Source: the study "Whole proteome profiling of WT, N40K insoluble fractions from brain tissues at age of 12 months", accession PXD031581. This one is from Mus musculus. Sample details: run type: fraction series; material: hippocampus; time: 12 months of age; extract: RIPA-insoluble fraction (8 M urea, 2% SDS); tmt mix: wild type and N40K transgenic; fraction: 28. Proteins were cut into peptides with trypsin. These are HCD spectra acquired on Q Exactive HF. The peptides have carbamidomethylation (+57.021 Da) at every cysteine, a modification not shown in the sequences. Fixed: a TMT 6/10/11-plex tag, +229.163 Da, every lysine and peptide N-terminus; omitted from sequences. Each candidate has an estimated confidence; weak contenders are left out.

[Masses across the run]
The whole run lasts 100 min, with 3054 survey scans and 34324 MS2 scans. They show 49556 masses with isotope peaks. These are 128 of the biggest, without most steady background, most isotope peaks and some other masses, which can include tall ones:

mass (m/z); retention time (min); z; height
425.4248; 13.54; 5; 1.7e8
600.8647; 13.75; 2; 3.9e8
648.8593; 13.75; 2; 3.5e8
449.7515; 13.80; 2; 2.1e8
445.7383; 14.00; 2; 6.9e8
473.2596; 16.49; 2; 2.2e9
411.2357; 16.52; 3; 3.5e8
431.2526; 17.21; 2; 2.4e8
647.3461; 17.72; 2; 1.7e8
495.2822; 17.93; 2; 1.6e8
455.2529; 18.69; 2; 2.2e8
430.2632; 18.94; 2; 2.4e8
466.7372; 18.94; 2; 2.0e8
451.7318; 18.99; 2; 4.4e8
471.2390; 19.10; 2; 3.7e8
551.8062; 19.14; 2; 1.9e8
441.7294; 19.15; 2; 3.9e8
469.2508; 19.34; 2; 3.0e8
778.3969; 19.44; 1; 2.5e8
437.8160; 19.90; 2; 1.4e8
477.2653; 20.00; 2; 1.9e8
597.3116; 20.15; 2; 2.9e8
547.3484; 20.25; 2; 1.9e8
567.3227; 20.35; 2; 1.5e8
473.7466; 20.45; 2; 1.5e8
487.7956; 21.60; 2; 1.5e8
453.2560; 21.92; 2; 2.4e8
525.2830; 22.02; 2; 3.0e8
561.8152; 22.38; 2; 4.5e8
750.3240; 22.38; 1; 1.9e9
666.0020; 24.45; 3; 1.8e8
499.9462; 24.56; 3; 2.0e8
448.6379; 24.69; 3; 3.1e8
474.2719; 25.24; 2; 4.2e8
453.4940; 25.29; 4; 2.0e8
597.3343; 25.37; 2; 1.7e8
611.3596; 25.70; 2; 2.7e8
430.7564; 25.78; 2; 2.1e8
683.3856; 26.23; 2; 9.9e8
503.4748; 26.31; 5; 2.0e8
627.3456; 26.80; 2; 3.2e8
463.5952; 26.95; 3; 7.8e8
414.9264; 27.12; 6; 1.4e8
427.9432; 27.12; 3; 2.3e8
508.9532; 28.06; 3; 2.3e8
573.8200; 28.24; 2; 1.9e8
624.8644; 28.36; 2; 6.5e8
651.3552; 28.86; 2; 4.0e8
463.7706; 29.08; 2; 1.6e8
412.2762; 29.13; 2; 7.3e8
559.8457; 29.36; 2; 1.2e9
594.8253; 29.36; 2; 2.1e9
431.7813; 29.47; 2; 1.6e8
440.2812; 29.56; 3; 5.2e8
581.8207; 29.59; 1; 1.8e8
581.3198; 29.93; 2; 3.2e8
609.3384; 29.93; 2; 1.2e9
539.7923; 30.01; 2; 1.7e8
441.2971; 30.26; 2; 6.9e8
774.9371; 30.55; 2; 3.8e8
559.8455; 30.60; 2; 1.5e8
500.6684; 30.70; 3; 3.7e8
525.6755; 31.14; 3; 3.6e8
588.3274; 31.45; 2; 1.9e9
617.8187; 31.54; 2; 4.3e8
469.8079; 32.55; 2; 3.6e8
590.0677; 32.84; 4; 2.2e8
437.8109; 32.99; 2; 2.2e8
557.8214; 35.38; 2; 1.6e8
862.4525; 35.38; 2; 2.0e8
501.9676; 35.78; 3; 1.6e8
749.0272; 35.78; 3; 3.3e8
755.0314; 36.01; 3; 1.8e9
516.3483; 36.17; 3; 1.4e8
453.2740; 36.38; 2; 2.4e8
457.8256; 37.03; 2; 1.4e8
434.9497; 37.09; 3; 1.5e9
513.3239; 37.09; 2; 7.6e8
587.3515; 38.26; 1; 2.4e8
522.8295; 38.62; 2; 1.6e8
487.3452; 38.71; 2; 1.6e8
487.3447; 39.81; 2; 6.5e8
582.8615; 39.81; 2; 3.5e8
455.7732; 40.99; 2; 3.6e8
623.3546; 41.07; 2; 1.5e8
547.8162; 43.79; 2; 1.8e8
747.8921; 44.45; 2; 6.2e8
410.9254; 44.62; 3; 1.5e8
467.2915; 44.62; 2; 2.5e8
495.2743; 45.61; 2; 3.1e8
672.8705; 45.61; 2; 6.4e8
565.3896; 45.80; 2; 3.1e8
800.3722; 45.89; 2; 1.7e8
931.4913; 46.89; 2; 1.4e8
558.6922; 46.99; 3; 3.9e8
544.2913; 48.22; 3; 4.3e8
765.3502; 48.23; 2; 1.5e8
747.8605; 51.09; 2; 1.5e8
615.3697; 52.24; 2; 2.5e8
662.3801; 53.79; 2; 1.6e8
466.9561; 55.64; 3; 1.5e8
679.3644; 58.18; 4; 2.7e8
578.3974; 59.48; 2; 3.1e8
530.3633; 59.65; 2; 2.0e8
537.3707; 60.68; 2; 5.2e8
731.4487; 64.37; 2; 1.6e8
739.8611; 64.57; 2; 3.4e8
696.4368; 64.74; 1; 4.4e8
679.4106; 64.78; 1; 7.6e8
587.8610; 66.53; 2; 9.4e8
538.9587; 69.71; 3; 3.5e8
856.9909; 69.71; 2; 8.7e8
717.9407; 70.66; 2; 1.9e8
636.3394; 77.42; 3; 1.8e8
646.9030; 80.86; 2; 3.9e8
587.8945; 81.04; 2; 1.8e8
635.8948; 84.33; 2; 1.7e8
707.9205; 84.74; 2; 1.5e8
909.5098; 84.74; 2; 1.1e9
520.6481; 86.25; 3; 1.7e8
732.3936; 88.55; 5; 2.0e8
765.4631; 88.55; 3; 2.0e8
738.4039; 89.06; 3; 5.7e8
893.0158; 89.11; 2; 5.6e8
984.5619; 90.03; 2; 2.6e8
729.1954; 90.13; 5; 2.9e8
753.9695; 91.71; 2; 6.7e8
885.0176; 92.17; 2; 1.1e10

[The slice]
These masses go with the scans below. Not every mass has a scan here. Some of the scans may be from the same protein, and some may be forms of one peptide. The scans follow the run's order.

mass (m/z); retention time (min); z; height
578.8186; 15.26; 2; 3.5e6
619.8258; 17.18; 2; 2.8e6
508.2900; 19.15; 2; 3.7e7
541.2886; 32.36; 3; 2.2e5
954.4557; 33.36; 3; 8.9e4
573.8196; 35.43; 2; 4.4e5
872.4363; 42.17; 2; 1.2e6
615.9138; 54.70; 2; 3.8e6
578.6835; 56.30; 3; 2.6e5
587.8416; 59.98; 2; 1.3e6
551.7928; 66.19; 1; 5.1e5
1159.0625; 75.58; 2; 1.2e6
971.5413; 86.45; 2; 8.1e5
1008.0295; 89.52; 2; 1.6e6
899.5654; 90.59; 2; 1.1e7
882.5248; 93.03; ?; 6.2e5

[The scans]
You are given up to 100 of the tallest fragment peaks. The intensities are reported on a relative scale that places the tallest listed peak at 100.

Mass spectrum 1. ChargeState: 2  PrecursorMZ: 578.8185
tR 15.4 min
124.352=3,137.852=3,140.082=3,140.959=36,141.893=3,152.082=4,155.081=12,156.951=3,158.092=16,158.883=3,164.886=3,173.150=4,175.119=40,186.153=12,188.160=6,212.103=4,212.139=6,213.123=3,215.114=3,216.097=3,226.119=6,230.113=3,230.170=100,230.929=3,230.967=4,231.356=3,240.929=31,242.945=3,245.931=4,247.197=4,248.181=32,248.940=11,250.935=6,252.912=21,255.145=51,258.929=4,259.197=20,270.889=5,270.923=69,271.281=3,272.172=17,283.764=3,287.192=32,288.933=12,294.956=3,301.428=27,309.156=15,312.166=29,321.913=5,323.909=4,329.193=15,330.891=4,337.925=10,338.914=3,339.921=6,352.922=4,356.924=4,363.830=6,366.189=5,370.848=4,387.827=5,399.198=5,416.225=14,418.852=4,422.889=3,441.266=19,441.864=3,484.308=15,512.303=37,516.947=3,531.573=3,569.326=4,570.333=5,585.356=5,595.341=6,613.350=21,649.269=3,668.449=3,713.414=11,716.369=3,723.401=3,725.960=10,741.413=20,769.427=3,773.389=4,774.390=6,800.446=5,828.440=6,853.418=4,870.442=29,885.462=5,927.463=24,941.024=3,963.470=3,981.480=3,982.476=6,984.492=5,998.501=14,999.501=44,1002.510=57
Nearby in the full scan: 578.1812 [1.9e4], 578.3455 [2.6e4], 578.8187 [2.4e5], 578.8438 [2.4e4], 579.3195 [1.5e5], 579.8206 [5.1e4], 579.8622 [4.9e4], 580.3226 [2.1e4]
Hits:
#1 GPGATQSGPR (0.99)
From: Protein bassoon (Bsn, O88737)
Peaks accounted for: y(1) (175.12), y(2) (272.17), y(3) (329.19), y(4) (416.23), y(7) (716.37), y(8) (773.39), y(9) (870.44), b(1) (287.19), b(3) (441.27), b(4) (512.30), b(5) (613.35), b(6) (741.41), b(7) (828.44), b(8) (885.46), y(1)-NH3 (158.09), y(2)-NH3 (255.15), y(3)-NH3 (312.17), y(4)-NH3 (399.20), y(9)-NH3 (853.42), b(5)-H2O (595.34), b(6)-H2O (723.40), a(1) (259.20), a(4) (484.31), a(5) (585.36), a(6) (713.41), a(7) (800.45), int. GAT-H2O (212.10), int. PGA (226.12), int. GAT (230.11), whole tag (230.17)

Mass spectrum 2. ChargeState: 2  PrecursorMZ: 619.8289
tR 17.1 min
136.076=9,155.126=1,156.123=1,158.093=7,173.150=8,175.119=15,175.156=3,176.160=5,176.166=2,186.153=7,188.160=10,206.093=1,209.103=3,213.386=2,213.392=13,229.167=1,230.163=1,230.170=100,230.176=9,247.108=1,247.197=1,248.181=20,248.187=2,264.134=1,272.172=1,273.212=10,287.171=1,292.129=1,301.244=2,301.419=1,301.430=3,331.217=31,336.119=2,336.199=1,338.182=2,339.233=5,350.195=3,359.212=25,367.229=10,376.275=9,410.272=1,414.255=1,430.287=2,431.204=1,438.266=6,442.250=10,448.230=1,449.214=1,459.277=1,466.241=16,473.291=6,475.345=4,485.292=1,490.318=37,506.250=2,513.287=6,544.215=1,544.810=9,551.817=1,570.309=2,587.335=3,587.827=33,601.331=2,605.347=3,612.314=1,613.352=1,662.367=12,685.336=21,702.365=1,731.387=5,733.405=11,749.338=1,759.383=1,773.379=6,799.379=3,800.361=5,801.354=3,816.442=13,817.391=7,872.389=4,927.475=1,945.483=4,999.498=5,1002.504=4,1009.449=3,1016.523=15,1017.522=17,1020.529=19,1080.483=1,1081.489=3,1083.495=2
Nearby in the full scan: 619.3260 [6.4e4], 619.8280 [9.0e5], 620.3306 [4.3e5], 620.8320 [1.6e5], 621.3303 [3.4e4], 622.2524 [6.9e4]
Hits:
#1 EM(+15.99)AGDNK (0.99)
From: Stress-70 protein, mitochondrial (Hspa9, P38647)
Peaks accounted for: y(1) (376.28), y(2) (490.32), y(3) (605.35), y(4) (662.37), y(5) (733.41), b(1) (359.21), b(2) (506.25), b(5) (749.34), y(2)-NH3 (473.29), y(3)-H2O (587.34), y(6)-CH4SO (816.44), b(2)-CH4SO (442.25), b(3)-CH4SO (513.29), b(4)-CH4SO (570.31), b(5)-CH4SO (685.34), b(6)-CH4SO (799.38), a(1) (331.22), precursor-CH4SO²⁺ (587.83), whole tag (230.17)
Probably mixed in: HAYGDQYR (2+, m/z 619.81): y(1) (175.12), y(2) (338.18), b(2) (438.27), y(3) (466.24), b(3) (601.33), b(5) (773.38), y(6) (801.35), y(7) (872.39)

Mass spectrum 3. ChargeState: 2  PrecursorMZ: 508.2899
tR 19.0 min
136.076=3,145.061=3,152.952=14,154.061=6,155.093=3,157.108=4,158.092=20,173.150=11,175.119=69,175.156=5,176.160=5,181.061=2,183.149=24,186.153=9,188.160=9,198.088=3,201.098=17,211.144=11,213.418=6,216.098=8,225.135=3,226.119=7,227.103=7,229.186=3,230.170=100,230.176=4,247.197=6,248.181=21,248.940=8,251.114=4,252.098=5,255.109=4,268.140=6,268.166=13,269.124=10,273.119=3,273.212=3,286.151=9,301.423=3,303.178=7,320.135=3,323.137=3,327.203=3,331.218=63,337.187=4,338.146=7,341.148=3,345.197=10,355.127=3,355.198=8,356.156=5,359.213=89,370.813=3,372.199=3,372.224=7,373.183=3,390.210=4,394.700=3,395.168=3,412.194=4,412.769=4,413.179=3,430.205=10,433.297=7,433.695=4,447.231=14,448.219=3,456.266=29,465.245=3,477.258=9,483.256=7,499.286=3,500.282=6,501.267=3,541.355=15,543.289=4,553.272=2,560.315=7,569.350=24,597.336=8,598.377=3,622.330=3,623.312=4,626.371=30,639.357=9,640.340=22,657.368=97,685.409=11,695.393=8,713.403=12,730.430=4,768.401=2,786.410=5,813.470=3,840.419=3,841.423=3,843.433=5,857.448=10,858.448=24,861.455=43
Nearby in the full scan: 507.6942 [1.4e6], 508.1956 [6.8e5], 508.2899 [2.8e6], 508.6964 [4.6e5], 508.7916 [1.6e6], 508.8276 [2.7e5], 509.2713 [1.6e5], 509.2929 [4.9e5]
Hits:
#1 EPLGSQR (0.99)
From: Protein bassoon (Bsn, O88737)
Peaks accounted for: y(1) (175.12), y(2) (303.18), y(3) (390.21), y(4) (447.23), y(5) (560.32), y(6) (657.37), b(1) (359.21), b(2) (456.27), b(3) (569.35), b(4) (626.37), b(5) (713.40), y(1)-H2O (157.11), y(1)-NH3 (158.09), y(2)-NH3 (286.15), y(3)-H2O (372.20), y(3)-NH3 (373.18), y(4)-NH3 (430.21), y(5)-NH3 (543.29), y(6)-H2O (639.36), y(6)-NH3 (640.34), b(5)-H2O (695.39), a(1) (331.22), a(3) (541.36), a(4) (598.38), a(5) (685.41), precursor-H2O²⁺ (499.29), int. GS (145.06), int. PL-CO (183.15), int. SQ-H2O (198.09), int. PL (211.14), int. SQ (216.10), int. GSQ-H2O (255.11), int. PLG (268.17), int. GSQ (273.12), int. PLGS (355.20), int. PLGSQ (483.26), whole tag (230.17)

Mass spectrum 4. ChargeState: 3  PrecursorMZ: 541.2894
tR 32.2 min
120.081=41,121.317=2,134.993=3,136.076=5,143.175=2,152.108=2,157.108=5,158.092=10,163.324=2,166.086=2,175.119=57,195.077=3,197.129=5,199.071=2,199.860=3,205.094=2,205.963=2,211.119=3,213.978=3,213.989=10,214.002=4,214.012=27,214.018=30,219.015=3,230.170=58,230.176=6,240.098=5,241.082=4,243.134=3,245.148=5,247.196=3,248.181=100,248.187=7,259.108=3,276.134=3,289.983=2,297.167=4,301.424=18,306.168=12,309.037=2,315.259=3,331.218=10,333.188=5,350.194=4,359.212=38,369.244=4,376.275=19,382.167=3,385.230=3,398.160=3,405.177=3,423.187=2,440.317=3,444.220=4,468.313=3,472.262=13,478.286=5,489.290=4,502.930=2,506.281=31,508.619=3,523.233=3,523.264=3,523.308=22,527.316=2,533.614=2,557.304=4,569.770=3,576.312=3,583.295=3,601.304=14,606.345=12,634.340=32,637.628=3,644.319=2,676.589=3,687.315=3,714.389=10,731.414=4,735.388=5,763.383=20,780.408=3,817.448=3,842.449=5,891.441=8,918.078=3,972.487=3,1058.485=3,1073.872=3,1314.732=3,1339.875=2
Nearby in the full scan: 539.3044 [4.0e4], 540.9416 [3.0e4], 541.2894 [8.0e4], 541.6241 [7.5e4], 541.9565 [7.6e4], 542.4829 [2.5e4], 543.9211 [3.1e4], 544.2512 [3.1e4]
Hits:
#1 EFQEQLESARR (0.99)
From: Methylcrotonoyl-CoA carboxylase subunit alpha, mitochondrial (Mccc1, Q99MR8)
Peaks accounted for: y(1) (175.12), y(2) (331.22), y(4) (489.29), y(4)²⁺ (245.15), y(6) (731.41), b(1) (359.21), b(2) (506.28), b(3) (634.34), b(4) (763.38), b(5) (891.44), y(1)-H2O (157.11), y(1)-NH3 (158.09), y(3)-NH3 (385.23), y(4)-NH3 (472.26), y(5)-NH3 (601.30), y(6)-NH3 (714.39), y(7)-NH3 (842.45), a(2) (478.29), a(3) (606.35), a(4) (735.39), int. FQE (405.18), int. ESAR (444.22), imm. F (120.08), whole tag (230.17)

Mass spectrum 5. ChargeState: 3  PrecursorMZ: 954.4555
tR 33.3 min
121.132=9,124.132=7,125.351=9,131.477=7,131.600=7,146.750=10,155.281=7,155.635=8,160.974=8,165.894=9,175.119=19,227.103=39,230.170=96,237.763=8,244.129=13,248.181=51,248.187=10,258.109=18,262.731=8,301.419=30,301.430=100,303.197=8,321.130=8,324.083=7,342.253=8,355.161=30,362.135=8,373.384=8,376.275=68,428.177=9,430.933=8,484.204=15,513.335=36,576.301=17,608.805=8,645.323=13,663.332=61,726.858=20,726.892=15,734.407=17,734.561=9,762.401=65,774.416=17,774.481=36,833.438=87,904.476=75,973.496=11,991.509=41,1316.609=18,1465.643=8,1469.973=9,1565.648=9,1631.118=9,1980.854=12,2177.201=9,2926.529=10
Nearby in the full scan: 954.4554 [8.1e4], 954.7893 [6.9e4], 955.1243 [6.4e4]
Hits:
#1 SMQSVAASPEQEAPDSQDCTHK (0.90)
From: Golgin subfamily A member 4 (Golga4, Q91VW5)
Peaks accounted for: y(1) (376.28), y(2) (513.34), y(4) (774.42), y(9) (1316.61), b(3) (576.30), b(4) (663.33), b(5) (762.40), b(6) (833.44), b(7) (904.48), b(8) (991.51), b(4)-H2O (645.32), b(8)-H2O (973.50), a(5) (734.41), int. PE (227.10), int. EQ (258.11), int. PEQ (355.16), int. PDSQ (428.18), int. PEQE (484.20), whole tag (230.17)

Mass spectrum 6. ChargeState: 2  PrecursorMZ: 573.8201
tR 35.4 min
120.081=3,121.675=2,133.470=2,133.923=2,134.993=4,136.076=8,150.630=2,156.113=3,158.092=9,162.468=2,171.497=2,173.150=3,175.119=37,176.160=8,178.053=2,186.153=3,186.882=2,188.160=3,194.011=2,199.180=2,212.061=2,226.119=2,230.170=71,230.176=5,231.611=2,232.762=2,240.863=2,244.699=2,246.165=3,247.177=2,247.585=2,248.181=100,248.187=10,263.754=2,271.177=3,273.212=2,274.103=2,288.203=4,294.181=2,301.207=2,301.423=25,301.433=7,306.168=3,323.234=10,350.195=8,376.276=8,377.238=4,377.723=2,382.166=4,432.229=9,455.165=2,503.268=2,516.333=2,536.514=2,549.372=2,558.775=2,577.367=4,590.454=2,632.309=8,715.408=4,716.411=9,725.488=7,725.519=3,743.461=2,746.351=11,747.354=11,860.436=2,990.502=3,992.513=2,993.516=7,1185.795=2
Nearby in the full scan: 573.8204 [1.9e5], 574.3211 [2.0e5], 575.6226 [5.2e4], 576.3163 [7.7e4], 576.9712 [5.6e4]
Hits:
#1 SDAENLLR (0.98)
From: SH2 domain-containing adapter protein B (Shb, Q6PD21)
Peaks accounted for: y(1) (175.12), y(2) (288.20), y(6) (715.41), b(2) (432.23), b(3) (503.27), b(4) (632.31), b(5) (746.35), y(1)-NH3 (158.09), y(2)-NH3 (271.18), whole tag (230.17)

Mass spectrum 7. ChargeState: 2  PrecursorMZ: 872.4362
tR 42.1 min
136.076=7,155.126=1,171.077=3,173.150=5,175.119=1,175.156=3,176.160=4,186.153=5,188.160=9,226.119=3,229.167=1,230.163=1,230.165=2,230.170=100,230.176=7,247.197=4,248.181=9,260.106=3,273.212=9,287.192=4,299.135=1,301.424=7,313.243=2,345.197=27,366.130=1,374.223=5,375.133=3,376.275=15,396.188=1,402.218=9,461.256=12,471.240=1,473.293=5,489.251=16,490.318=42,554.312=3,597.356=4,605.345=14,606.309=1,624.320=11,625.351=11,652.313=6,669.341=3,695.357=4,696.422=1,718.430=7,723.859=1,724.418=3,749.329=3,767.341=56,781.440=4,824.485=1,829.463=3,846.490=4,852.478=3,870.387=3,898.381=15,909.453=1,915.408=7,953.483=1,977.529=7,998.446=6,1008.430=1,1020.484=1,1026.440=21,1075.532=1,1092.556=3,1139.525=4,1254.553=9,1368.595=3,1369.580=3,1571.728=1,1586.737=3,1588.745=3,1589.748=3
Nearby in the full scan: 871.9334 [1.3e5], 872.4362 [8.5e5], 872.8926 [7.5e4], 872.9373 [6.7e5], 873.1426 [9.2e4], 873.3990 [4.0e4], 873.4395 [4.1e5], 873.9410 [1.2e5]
Hits:
#1 DGSYDMQIDNK (0.99)
From: Methylcrotonoyl-CoA carboxylase subunit alpha, mitochondrial (Mccc1, Q99MR8)
Peaks accounted for: y(1) (376.28), y(2) (490.32), y(3) (605.35), y(4) (718.43), y(5) (846.49), y(6) (977.53), y(7) (1092.56), b(1) (345.20), b(2) (402.22), b(3) (489.25), b(4) (652.31), b(5) (767.34), b(6) (898.38), b(7) (1026.44), b(8) (1139.53), b(9) (1254.55), b(10) (1368.60), y(2)-NH3 (473.29), y(5)-NH3 (829.46), y(7)-NH3 (1075.53), b(3)-H2O (471.24), b(5)-H2O (749.33), b(7)-H2O (1008.43), a(2) (374.22), a(3) (461.26), a(4) (624.32), a(6) (870.39), a(7) (998.45), int. MQ (260.11), int. SYD (366.13), int. DMQ (375.13), imm. Y (136.08), whole tag (230.17)

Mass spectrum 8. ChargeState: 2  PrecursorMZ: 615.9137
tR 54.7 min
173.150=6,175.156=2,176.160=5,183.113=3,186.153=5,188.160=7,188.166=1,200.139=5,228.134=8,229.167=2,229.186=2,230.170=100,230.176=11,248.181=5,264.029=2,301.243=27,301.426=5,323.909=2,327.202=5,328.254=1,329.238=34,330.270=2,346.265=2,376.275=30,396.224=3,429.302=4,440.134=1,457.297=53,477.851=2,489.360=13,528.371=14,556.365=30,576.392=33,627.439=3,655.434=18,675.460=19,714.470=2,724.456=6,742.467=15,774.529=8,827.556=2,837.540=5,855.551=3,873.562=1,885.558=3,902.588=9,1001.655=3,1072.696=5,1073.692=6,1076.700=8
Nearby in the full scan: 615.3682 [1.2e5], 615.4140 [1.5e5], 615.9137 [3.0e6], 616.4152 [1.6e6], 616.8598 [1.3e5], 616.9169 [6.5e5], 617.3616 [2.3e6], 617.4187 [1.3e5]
Hits:
#1 VQVVSIK (0.99)
From: Guanine nucleotide-binding protein subunit alpha-13 (Gna13, P27601)
Peaks accounted for: y(1) (376.28), y(2) (489.36), y(3) (576.39), y(4) (675.46), y(5) (774.53), y(6) (902.59), b(1) (329.24), b(2) (457.30), b(3) (556.37), b(4) (655.43), b(5) (742.47), b(6) (855.55), y(6)-NH3 (885.56), b(5)-H2O (724.46), b(6)-H2O (837.54), a(1) (301.24), a(2) (429.30), a(3) (528.37), a(4) (627.44), a(5) (714.47), a(6) (827.56), int. QV-CO (200.14), int. QV (228.13), int. QVV (327.20), whole tag (230.17)

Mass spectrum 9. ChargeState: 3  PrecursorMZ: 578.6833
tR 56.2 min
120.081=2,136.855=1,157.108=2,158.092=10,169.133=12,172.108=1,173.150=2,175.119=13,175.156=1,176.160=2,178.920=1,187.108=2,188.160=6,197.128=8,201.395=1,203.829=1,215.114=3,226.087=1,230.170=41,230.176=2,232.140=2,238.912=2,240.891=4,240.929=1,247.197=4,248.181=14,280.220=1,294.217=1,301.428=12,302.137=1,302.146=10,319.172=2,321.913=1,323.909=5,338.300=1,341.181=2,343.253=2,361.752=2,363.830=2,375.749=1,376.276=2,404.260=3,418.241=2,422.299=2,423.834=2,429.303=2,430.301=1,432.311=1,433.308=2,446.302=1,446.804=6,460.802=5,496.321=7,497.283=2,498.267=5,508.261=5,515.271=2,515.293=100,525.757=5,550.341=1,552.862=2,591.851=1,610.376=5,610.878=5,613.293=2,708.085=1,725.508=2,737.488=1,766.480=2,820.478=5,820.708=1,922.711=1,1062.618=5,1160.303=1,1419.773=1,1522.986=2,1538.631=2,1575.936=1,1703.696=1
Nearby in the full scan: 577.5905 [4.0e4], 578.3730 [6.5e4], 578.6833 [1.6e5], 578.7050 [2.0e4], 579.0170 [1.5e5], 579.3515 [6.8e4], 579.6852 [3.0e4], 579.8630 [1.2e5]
Hits:
#1 KYGLALDPVSGR (0.99)
From: Protein bassoon (Bsn, O88737)
Peaks accounted for: y(1) (175.12), y(2) (232.14), y(3) (319.17), y(4) (418.24), y(5) (515.29), b(1)²⁺ (294.22), b(2)²⁺ (375.75), b(3)²⁺ (404.26), b(4)²⁺ (460.80), b(5)²⁺ (496.32), b(6)²⁺ (552.86), b(7)²⁺ (610.38), y(1)-H2O (157.11), y(1)-NH3 (158.09), y(2)-NH3 (215.11), y(3)-NH3 (302.15), y(5)-H2O (497.28), y(5)-NH3 (498.27), y(6)-NH3 (613.29), int. PV-CO (169.13), int. VS (187.11), int. PV (197.13), int. PVSG (341.18), whole tag (230.17), b(7)²⁺ M+1 (610.88)

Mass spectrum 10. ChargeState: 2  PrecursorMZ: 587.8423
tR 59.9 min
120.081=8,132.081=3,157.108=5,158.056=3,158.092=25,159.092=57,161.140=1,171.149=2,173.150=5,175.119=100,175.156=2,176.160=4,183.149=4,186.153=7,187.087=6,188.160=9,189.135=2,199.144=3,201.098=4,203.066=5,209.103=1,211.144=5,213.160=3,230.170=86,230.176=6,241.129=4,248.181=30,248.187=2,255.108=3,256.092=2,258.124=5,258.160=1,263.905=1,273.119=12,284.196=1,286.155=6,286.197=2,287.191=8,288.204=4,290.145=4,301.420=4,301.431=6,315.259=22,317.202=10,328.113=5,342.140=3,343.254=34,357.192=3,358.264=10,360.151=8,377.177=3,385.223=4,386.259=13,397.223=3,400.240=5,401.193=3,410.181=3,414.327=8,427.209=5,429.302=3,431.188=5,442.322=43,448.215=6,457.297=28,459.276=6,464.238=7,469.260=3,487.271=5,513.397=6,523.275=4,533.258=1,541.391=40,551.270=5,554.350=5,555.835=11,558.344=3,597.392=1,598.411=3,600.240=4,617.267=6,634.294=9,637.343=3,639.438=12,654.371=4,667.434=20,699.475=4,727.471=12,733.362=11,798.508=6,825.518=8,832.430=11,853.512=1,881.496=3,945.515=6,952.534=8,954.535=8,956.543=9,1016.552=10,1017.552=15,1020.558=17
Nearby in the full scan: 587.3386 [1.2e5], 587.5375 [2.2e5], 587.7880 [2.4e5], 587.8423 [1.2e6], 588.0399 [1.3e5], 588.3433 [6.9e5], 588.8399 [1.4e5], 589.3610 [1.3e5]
Hits:
#1 LVVWASDR (0.99)
From: Methylcrotonoyl-CoA carboxylase subunit alpha, mitochondrial (Mccc1, Q99MR8)
Peaks accounted for: y(1) (175.12), y(2) (290.15), y(3) (377.18), y(4) (448.22), y(5) (634.29), y(6) (733.36), y(7) (832.43), b(1) (343.25), b(2) (442.32), b(3) (541.39), b(4) (727.47), b(5) (798.51), y(1)-H2O (157.11), y(1)-NH3 (158.09), y(2)-NH3 (273.12), y(3)-NH3 (360.15), y(4)-NH3 (431.19), y(5)-NH3 (617.27), a(1) (315.26), a(2) (414.33), a(3) (513.40), a(4) (699.48), int. VV-CO (171.15), int. VV (199.14), int. SD (203.07), int. WA (258.12), int. VW-CO (258.16), int. VW (286.16), int. VWA (357.19), int. VVW (385.22), imm. W (159.09), whole tag (230.17)

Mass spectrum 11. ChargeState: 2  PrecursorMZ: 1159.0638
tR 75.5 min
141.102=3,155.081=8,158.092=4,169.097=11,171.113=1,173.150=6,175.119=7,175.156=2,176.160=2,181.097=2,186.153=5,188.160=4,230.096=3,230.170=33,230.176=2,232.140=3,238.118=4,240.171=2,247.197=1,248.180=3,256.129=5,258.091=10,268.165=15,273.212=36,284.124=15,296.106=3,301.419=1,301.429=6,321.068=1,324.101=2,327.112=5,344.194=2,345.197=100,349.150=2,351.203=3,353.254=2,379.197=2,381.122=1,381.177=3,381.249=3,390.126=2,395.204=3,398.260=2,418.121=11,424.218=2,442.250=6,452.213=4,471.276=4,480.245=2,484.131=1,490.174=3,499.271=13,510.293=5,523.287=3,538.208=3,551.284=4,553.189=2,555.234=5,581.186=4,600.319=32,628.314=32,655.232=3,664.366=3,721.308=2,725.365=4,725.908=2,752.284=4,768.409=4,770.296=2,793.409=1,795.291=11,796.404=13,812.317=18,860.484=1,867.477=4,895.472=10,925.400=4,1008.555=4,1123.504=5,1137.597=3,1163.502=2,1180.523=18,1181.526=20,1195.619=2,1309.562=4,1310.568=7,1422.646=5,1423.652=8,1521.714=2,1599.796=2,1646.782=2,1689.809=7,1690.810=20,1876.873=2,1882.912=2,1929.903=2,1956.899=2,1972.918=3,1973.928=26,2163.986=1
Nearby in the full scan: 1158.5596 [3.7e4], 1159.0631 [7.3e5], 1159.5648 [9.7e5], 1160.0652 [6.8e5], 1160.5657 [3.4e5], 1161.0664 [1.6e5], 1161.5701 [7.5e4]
Hits:
#1 DPGEPAVLEGPTLPCCYGR (0.99)
From: Protein bassoon (Bsn, O88737)
Peaks accounted for: y(1) (175.12), y(2) (232.14), y(3) (395.20), y(4) (555.23), y(6) (812.32), y(7) (925.40), y(9) (1123.50), y(10) (1180.52), y(11) (1309.56), y(12) (1422.65), y(13) (1521.71), y(15) (1689.81), y(18) (1972.92), b(1) (345.20), b(2) (442.25), b(3) (499.27), b(4) (628.31), b(5) (725.37), b(6) (796.40), b(7) (895.47), b(8) (1008.56), b(9) (1137.60), y(1)-NH3 (158.09), y(4)-NH3 (538.21), y(6)-NH3 (795.29), y(10)-NH3 (1163.50), a(3) (471.28), a(4) (600.32), a(6) (768.41), a(7) (867.48), int. PA-CO (141.10), int. PG (155.08), int. PA (169.10), int. AV (171.11), int. PC-CO (230.10), int. GPT-H2O (238.12), int. GPT (256.13), int. PC (258.09), int. PAV (268.17), int. PGE (284.12), int. CY-CO (296.11), int. CC (321.07), int. CY (324.10), int. CYG (381.12), int. PGEP (381.18), int. PAVL (381.25), int. PCC (418.12), int. PGEPA (452.21), int. CCY (484.13), int. PAVLE (510.29), int. PGEPAV (551.28), int. PCCY (581.19), whole tag (230.17), y(10) M+1 (1181.53), y(11) M+1 (1310.57), y(12) M+1 (1423.65)

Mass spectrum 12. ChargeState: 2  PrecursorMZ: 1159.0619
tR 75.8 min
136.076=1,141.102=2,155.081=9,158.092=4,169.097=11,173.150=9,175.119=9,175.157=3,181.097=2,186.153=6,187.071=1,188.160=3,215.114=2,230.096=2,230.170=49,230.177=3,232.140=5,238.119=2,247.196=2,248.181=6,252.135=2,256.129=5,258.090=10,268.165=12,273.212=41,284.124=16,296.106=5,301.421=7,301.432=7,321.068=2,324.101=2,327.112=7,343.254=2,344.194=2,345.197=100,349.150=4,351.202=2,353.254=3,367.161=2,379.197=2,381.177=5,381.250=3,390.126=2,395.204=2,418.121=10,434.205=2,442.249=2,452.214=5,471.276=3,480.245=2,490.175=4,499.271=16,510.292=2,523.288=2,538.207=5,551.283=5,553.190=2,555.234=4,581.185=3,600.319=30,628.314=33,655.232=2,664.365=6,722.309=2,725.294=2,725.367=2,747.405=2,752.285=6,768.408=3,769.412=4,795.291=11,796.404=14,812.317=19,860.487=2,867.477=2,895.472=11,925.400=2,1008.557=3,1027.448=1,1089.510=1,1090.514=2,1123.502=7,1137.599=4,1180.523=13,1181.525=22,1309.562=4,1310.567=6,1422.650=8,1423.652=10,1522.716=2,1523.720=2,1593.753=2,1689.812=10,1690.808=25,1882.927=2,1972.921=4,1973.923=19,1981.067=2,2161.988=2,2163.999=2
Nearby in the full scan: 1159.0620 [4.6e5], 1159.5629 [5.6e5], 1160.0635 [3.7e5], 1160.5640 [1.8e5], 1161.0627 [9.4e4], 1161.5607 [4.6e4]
Same precursor as scan 11 and at about the same time. Recurring here: that scan's y(6), y(7), y(9), y(10), y(11), y(12), y(15) and y(18).
Hits:
#1 DPGEPAVLEGPTLPCCYGR (0.99)
From: Protein bassoon (Bsn, O88737)
Peaks accounted for: y(1) (175.12), y(2) (232.14), y(3) (395.20), y(4) (555.23), y(6) (812.32), y(7) (925.40), y(9) (1123.50), y(10) (1180.52), y(11) (1309.56), y(12) (1422.65), y(15) (1689.81), y(18) (1972.92), b(1) (345.20), b(2) (442.25), b(3) (499.27), b(4) (628.31), b(5) (725.37), b(6) (796.40), b(7) (895.47), b(8) (1008.56), b(9) (1137.60), y(1)-NH3 (158.09), y(2)-NH3 (215.11), y(4)-NH3 (538.21), y(6)-NH3 (795.29), a(3) (471.28), a(4) (600.32), a(6) (768.41), a(7) (867.48), int. PA-CO (141.10), int. PG (155.08), int. PA (169.10), int. GE (187.07), int. PC-CO (230.10), int. GPT-H2O (238.12), int. GPT (256.13), int. PC (258.09), int. PAV (268.17), int. PGE (284.12), int. CY-CO (296.11), int. CC (321.07), int. CY (324.10), int. PGEP (381.18), int. PAVL (381.25), int. PCC (418.12), int. PGEPA (452.21), int. PAVLE (510.29), int. PGEPAV (551.28), int. PCCY (581.19), imm. Y (136.08), whole tag (230.17), y(11) M+1 (1310.57), y(12) M+1 (1423.65)

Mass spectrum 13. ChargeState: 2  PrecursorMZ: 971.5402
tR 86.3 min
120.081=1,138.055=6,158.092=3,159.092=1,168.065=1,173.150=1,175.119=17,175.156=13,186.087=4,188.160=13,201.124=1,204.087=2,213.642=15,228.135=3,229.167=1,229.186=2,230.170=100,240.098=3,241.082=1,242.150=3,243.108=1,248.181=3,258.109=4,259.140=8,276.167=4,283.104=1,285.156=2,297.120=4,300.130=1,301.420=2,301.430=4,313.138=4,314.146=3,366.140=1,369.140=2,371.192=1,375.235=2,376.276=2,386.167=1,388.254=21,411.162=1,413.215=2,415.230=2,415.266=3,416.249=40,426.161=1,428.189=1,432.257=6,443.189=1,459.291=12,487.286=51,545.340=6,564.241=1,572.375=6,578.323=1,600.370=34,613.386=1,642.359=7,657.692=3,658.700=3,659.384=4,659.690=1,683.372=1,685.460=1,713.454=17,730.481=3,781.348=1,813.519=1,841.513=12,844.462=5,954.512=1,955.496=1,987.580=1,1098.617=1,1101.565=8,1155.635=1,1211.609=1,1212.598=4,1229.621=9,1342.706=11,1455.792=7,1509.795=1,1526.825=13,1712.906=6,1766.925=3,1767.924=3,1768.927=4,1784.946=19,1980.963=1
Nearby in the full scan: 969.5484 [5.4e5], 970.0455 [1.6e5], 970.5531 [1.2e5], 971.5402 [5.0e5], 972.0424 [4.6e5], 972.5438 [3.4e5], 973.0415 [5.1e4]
Hits:
#1 WALLQEQGQNLGVTR (0.99)
Peaks accounted for: y(1) (175.12), y(2) (276.17), y(3) (375.24), y(4) (432.26), y(5) (545.34), y(6) (659.38), y(8) (844.46), y(10) (1101.57), y(11) (1229.62), y(12) (1342.71), y(13) (1455.79), y(14) (1526.83), b(1) (416.25), b(2) (487.29), b(3) (600.37), b(4) (713.45), b(5) (841.51), b(7) (1098.62), b(8) (1155.64), y(1)-NH3 (158.09), y(2)-NH3 (259.14), y(4)-NH3 (415.23), y(6)-NH3 (642.36), y(9)-H2O (954.51), y(9)-NH3 (955.50), y(11)-H2O (1211.61), y(11)-NH3 (1212.60), y(14)-NH3 (1509.80), a(1) (388.25), a(2) (459.29), a(3) (572.38), a(4) (685.46), a(5) (813.52), int. QG (186.09), int. VT (201.12), int. NL (228.14), int. QE-H2O (240.10), int. LQ (242.15), int. QN (243.11), int. QE (258.11), int. NLG (285.16), int. GQN (300.13), int. QGQ (314.15), int. LQE (371.19), int. QEQ (386.17), int. GQNL (413.22), int. QGQN (428.19), int. QEQG (443.19), imm. W (159.09), whole tag (230.17)

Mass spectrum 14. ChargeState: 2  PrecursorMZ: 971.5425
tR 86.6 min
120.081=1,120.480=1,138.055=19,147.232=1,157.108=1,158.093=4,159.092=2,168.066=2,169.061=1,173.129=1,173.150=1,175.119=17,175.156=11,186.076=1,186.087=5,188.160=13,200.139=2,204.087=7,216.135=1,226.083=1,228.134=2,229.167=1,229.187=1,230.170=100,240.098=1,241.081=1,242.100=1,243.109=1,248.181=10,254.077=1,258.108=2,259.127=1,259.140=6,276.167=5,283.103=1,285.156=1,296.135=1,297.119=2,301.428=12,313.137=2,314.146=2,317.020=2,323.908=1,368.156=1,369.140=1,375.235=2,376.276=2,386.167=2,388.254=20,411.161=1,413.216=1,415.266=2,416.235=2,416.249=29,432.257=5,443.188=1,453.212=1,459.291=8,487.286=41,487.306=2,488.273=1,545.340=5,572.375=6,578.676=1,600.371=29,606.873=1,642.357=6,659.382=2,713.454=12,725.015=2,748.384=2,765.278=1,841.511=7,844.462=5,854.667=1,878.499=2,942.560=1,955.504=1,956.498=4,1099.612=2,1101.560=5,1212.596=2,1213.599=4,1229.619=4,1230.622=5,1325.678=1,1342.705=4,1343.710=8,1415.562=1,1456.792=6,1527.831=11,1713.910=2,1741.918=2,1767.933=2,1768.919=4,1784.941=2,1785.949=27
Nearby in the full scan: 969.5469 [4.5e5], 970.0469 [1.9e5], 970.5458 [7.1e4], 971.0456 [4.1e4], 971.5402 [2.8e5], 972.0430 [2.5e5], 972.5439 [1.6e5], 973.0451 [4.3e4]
Same precursor as scan 13 and at about the same time. The peaks in common include that scan's y(3), y(4), y(5), y(6), y(8), y(10), y(11) and y(12).
Hits:
#1 WALLQEQGQNLGVTR (0.99)
Peaks accounted for: y(1) (175.12), y(2) (276.17), y(3) (375.24), y(4) (432.26), y(5) (545.34), y(6) (659.38), y(8) (844.46), y(10) (1101.56), y(11) (1229.62), y(12) (1342.71), b(1) (416.25), b(2) (487.29), b(3) (600.37), b(4) (713.45), b(5) (841.51), y(1)-H2O (157.11), y(1)-NH3 (158.09), y(2)-NH3 (259.14), y(6)-NH3 (642.36), y(11)-NH3 (1212.60), y(12)-NH3 (1325.68), a(1) (388.25), a(2) (459.29), a(3) (572.38), int. QG (186.09), int. NL-CO (200.14), int. NL (228.13), int. QE-H2O (240.10), int. QN (243.11), int. QE (258.11), int. NLG (285.16), int. QGQ (314.15), int. QEQ-H2O (368.16), int. QEQ (386.17), int. GQNL (413.22), int. QEQG (443.19), imm. W (159.09), whole tag (230.17), y(11) M+1 (1230.62)

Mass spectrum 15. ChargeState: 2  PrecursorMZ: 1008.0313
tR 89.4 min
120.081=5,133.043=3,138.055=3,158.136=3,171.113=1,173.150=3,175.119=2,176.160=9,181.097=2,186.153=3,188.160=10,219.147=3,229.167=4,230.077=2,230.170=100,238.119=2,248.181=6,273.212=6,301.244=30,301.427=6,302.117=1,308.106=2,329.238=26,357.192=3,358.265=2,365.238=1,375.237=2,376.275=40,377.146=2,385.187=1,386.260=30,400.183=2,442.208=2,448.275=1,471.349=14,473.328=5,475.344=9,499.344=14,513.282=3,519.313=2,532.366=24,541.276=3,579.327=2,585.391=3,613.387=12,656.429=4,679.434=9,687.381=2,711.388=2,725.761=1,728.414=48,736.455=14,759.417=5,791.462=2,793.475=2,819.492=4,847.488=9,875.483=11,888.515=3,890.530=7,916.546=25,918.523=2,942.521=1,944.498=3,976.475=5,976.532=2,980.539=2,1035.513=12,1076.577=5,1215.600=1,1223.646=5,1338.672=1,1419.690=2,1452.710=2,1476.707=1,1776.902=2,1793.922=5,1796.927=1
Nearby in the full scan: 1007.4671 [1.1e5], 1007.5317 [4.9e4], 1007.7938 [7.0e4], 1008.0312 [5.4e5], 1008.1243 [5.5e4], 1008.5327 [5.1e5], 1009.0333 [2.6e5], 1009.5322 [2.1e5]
Hits:
#1 VGINDFCPM(+15.99)GFGVK (0.99)
From: Biglycan (Bgn, P28653)
Peaks accounted for: y(1) (376.28), y(2) (475.34), y(3) (532.37), y(4) (679.43), y(5) (736.46), y(7) (980.54), b(1) (329.24), b(2) (386.26), b(3) (499.34), b(4) (613.39), b(5) (728.41), b(6) (875.48), b(7) (1035.51), y(6)-CH4SO (819.49), y(7)-CH4SO (916.55), y(8)-CH4SO (1076.58), y(9)-CH4SO (1223.65), y(10)-CH4SO (1338.67), y(11)-CH4SO (1452.71), b(5)-NH3 (711.39), b(9)-CH4SO (1215.60), b(11)-CH4SO (1419.69), b(12)-CH4SO (1476.71), a(1) (301.24), a(2) (358.27), a(3) (471.35), a(4) (585.39), a(6) (847.49), int. GI (171.11), int. ND (230.08), int. PM(+15.99)G (302.12), int. FC (308.11), int. NDF (377.15), int. GIND (400.18), imm. F (120.08), imm. C(cam) (133.04), whole tag (230.17)

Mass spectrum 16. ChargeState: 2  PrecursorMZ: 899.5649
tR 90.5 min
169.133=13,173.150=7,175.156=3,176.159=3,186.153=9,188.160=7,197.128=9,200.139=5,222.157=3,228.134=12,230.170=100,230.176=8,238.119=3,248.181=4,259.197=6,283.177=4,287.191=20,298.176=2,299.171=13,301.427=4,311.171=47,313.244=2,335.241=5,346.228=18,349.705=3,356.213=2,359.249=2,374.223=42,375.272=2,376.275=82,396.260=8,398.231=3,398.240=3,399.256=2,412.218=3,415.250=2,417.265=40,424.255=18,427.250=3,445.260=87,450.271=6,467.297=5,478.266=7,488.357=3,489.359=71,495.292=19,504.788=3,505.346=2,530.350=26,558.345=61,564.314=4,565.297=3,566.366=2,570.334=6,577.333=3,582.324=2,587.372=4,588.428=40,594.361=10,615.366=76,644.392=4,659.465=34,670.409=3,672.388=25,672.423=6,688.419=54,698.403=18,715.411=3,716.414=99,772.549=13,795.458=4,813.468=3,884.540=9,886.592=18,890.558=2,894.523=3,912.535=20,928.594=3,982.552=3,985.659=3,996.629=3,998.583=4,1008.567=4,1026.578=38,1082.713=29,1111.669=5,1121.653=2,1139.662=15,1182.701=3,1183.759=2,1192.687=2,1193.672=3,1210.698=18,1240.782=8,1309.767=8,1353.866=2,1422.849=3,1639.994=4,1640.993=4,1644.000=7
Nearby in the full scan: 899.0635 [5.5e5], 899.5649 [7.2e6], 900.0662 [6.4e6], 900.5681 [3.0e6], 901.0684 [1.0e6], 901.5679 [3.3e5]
Hits:
#1 GSALGTPVNLAVLK (0.99)
From: Glutamate receptor (Gria3, A2VDF5)
Peaks accounted for: y(1) (376.28), y(2) (489.36), y(3) (588.43), y(4) (659.47), y(5) (772.55), y(6) (886.59), y(7) (985.66), y(8) (1082.71), y(9) (1183.76), y(10) (1240.78), y(11) (1353.87), b(1) (287.19), b(2) (374.22), b(3) (445.26), b(4) (558.35), b(5) (615.37), b(6) (716.41), b(7) (813.47), b(8) (912.54), b(9) (1026.58), b(10) (1139.66), b(11) (1210.70), b(12) (1309.77), b(13) (1422.85), y(1)-NH3 (359.25), b(2)-H2O (356.21), b(3)-H2O (427.25), b(6)-H2O (698.40), b(7)-H2O (795.46), b(8)-H2O (894.52), b(9)-H2O (1008.57), b(10)-H2O (1121.65), b(11)-H2O (1192.69), b(11)-NH3 (1193.67), a(1) (259.20), a(2) (346.23), a(3) (417.27), a(4) (530.35), a(5) (587.37), a(6) (688.42), a(8) (884.54), a(9) (998.58), a(10) (1111.67), a(11) (1182.70), precursor-H2O²⁺ (890.56), int. PV-CO (169.13), int. PV (197.13), int. NL-CO (200.14), int. NL (228.13), int. TPV (298.18), int. NLA (299.17), int. PVN (311.17), int. VNLA (398.24), int. TPVN (412.22), int. PVNL (424.26), int. PVNLA (495.29), int. PVNLAV (594.36), whole tag (230.17)

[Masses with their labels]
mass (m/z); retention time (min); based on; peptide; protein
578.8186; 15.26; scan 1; GPGATQSGPR; Bsn
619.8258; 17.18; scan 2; EM(+15.99)AGDNK; Hspa9
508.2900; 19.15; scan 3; EPLGSQR; Bsn
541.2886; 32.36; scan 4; EFQEQLESARR; Mccc1
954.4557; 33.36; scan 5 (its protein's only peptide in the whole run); SMQSVAASPEQEAPDSQDCTHK; Golga4 (rests on one peptide)
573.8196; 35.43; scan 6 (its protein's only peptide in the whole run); SDAENLLR; Shb (rests on one peptide)
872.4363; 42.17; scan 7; DGSYDMQIDNK; Mccc1
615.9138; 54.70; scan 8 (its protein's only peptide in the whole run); VQVVSIK; Gna13 (rests on one peptide)
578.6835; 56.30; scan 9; KYGLALDPVSGR; Bsn
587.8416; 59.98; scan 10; LVVWASDR; Mccc1
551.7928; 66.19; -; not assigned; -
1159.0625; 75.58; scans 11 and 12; DPGEPAVLEGPTLPCCYGR; Bsn
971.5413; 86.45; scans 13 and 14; WALLQEQGQNLGVTR; -
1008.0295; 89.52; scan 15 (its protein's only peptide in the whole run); VGINDFCPM(+15.99)GFGVK; Bgn (rests on one peptide)
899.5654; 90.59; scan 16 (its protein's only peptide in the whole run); GSALGTPVNLAVLK; Gria3 (rests on one peptide)
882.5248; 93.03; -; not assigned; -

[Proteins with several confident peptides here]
- Scans 1, 3, 9, 11 and 12: 4 peptides of Protein bassoon (Bsn, O88737). These scans cover residues 81-87, 266-275, 1698-1709 and 3278-3296 of its 3942 residues.
- Scans 4, 7 and 10: 3 peptides of Methylcrotonoyl-CoA carboxylase subunit alpha, mitochondrial (Mccc1, Q99MR8). These scans cover residues 219-229, 433-440 and 567-577 of its 717 residues.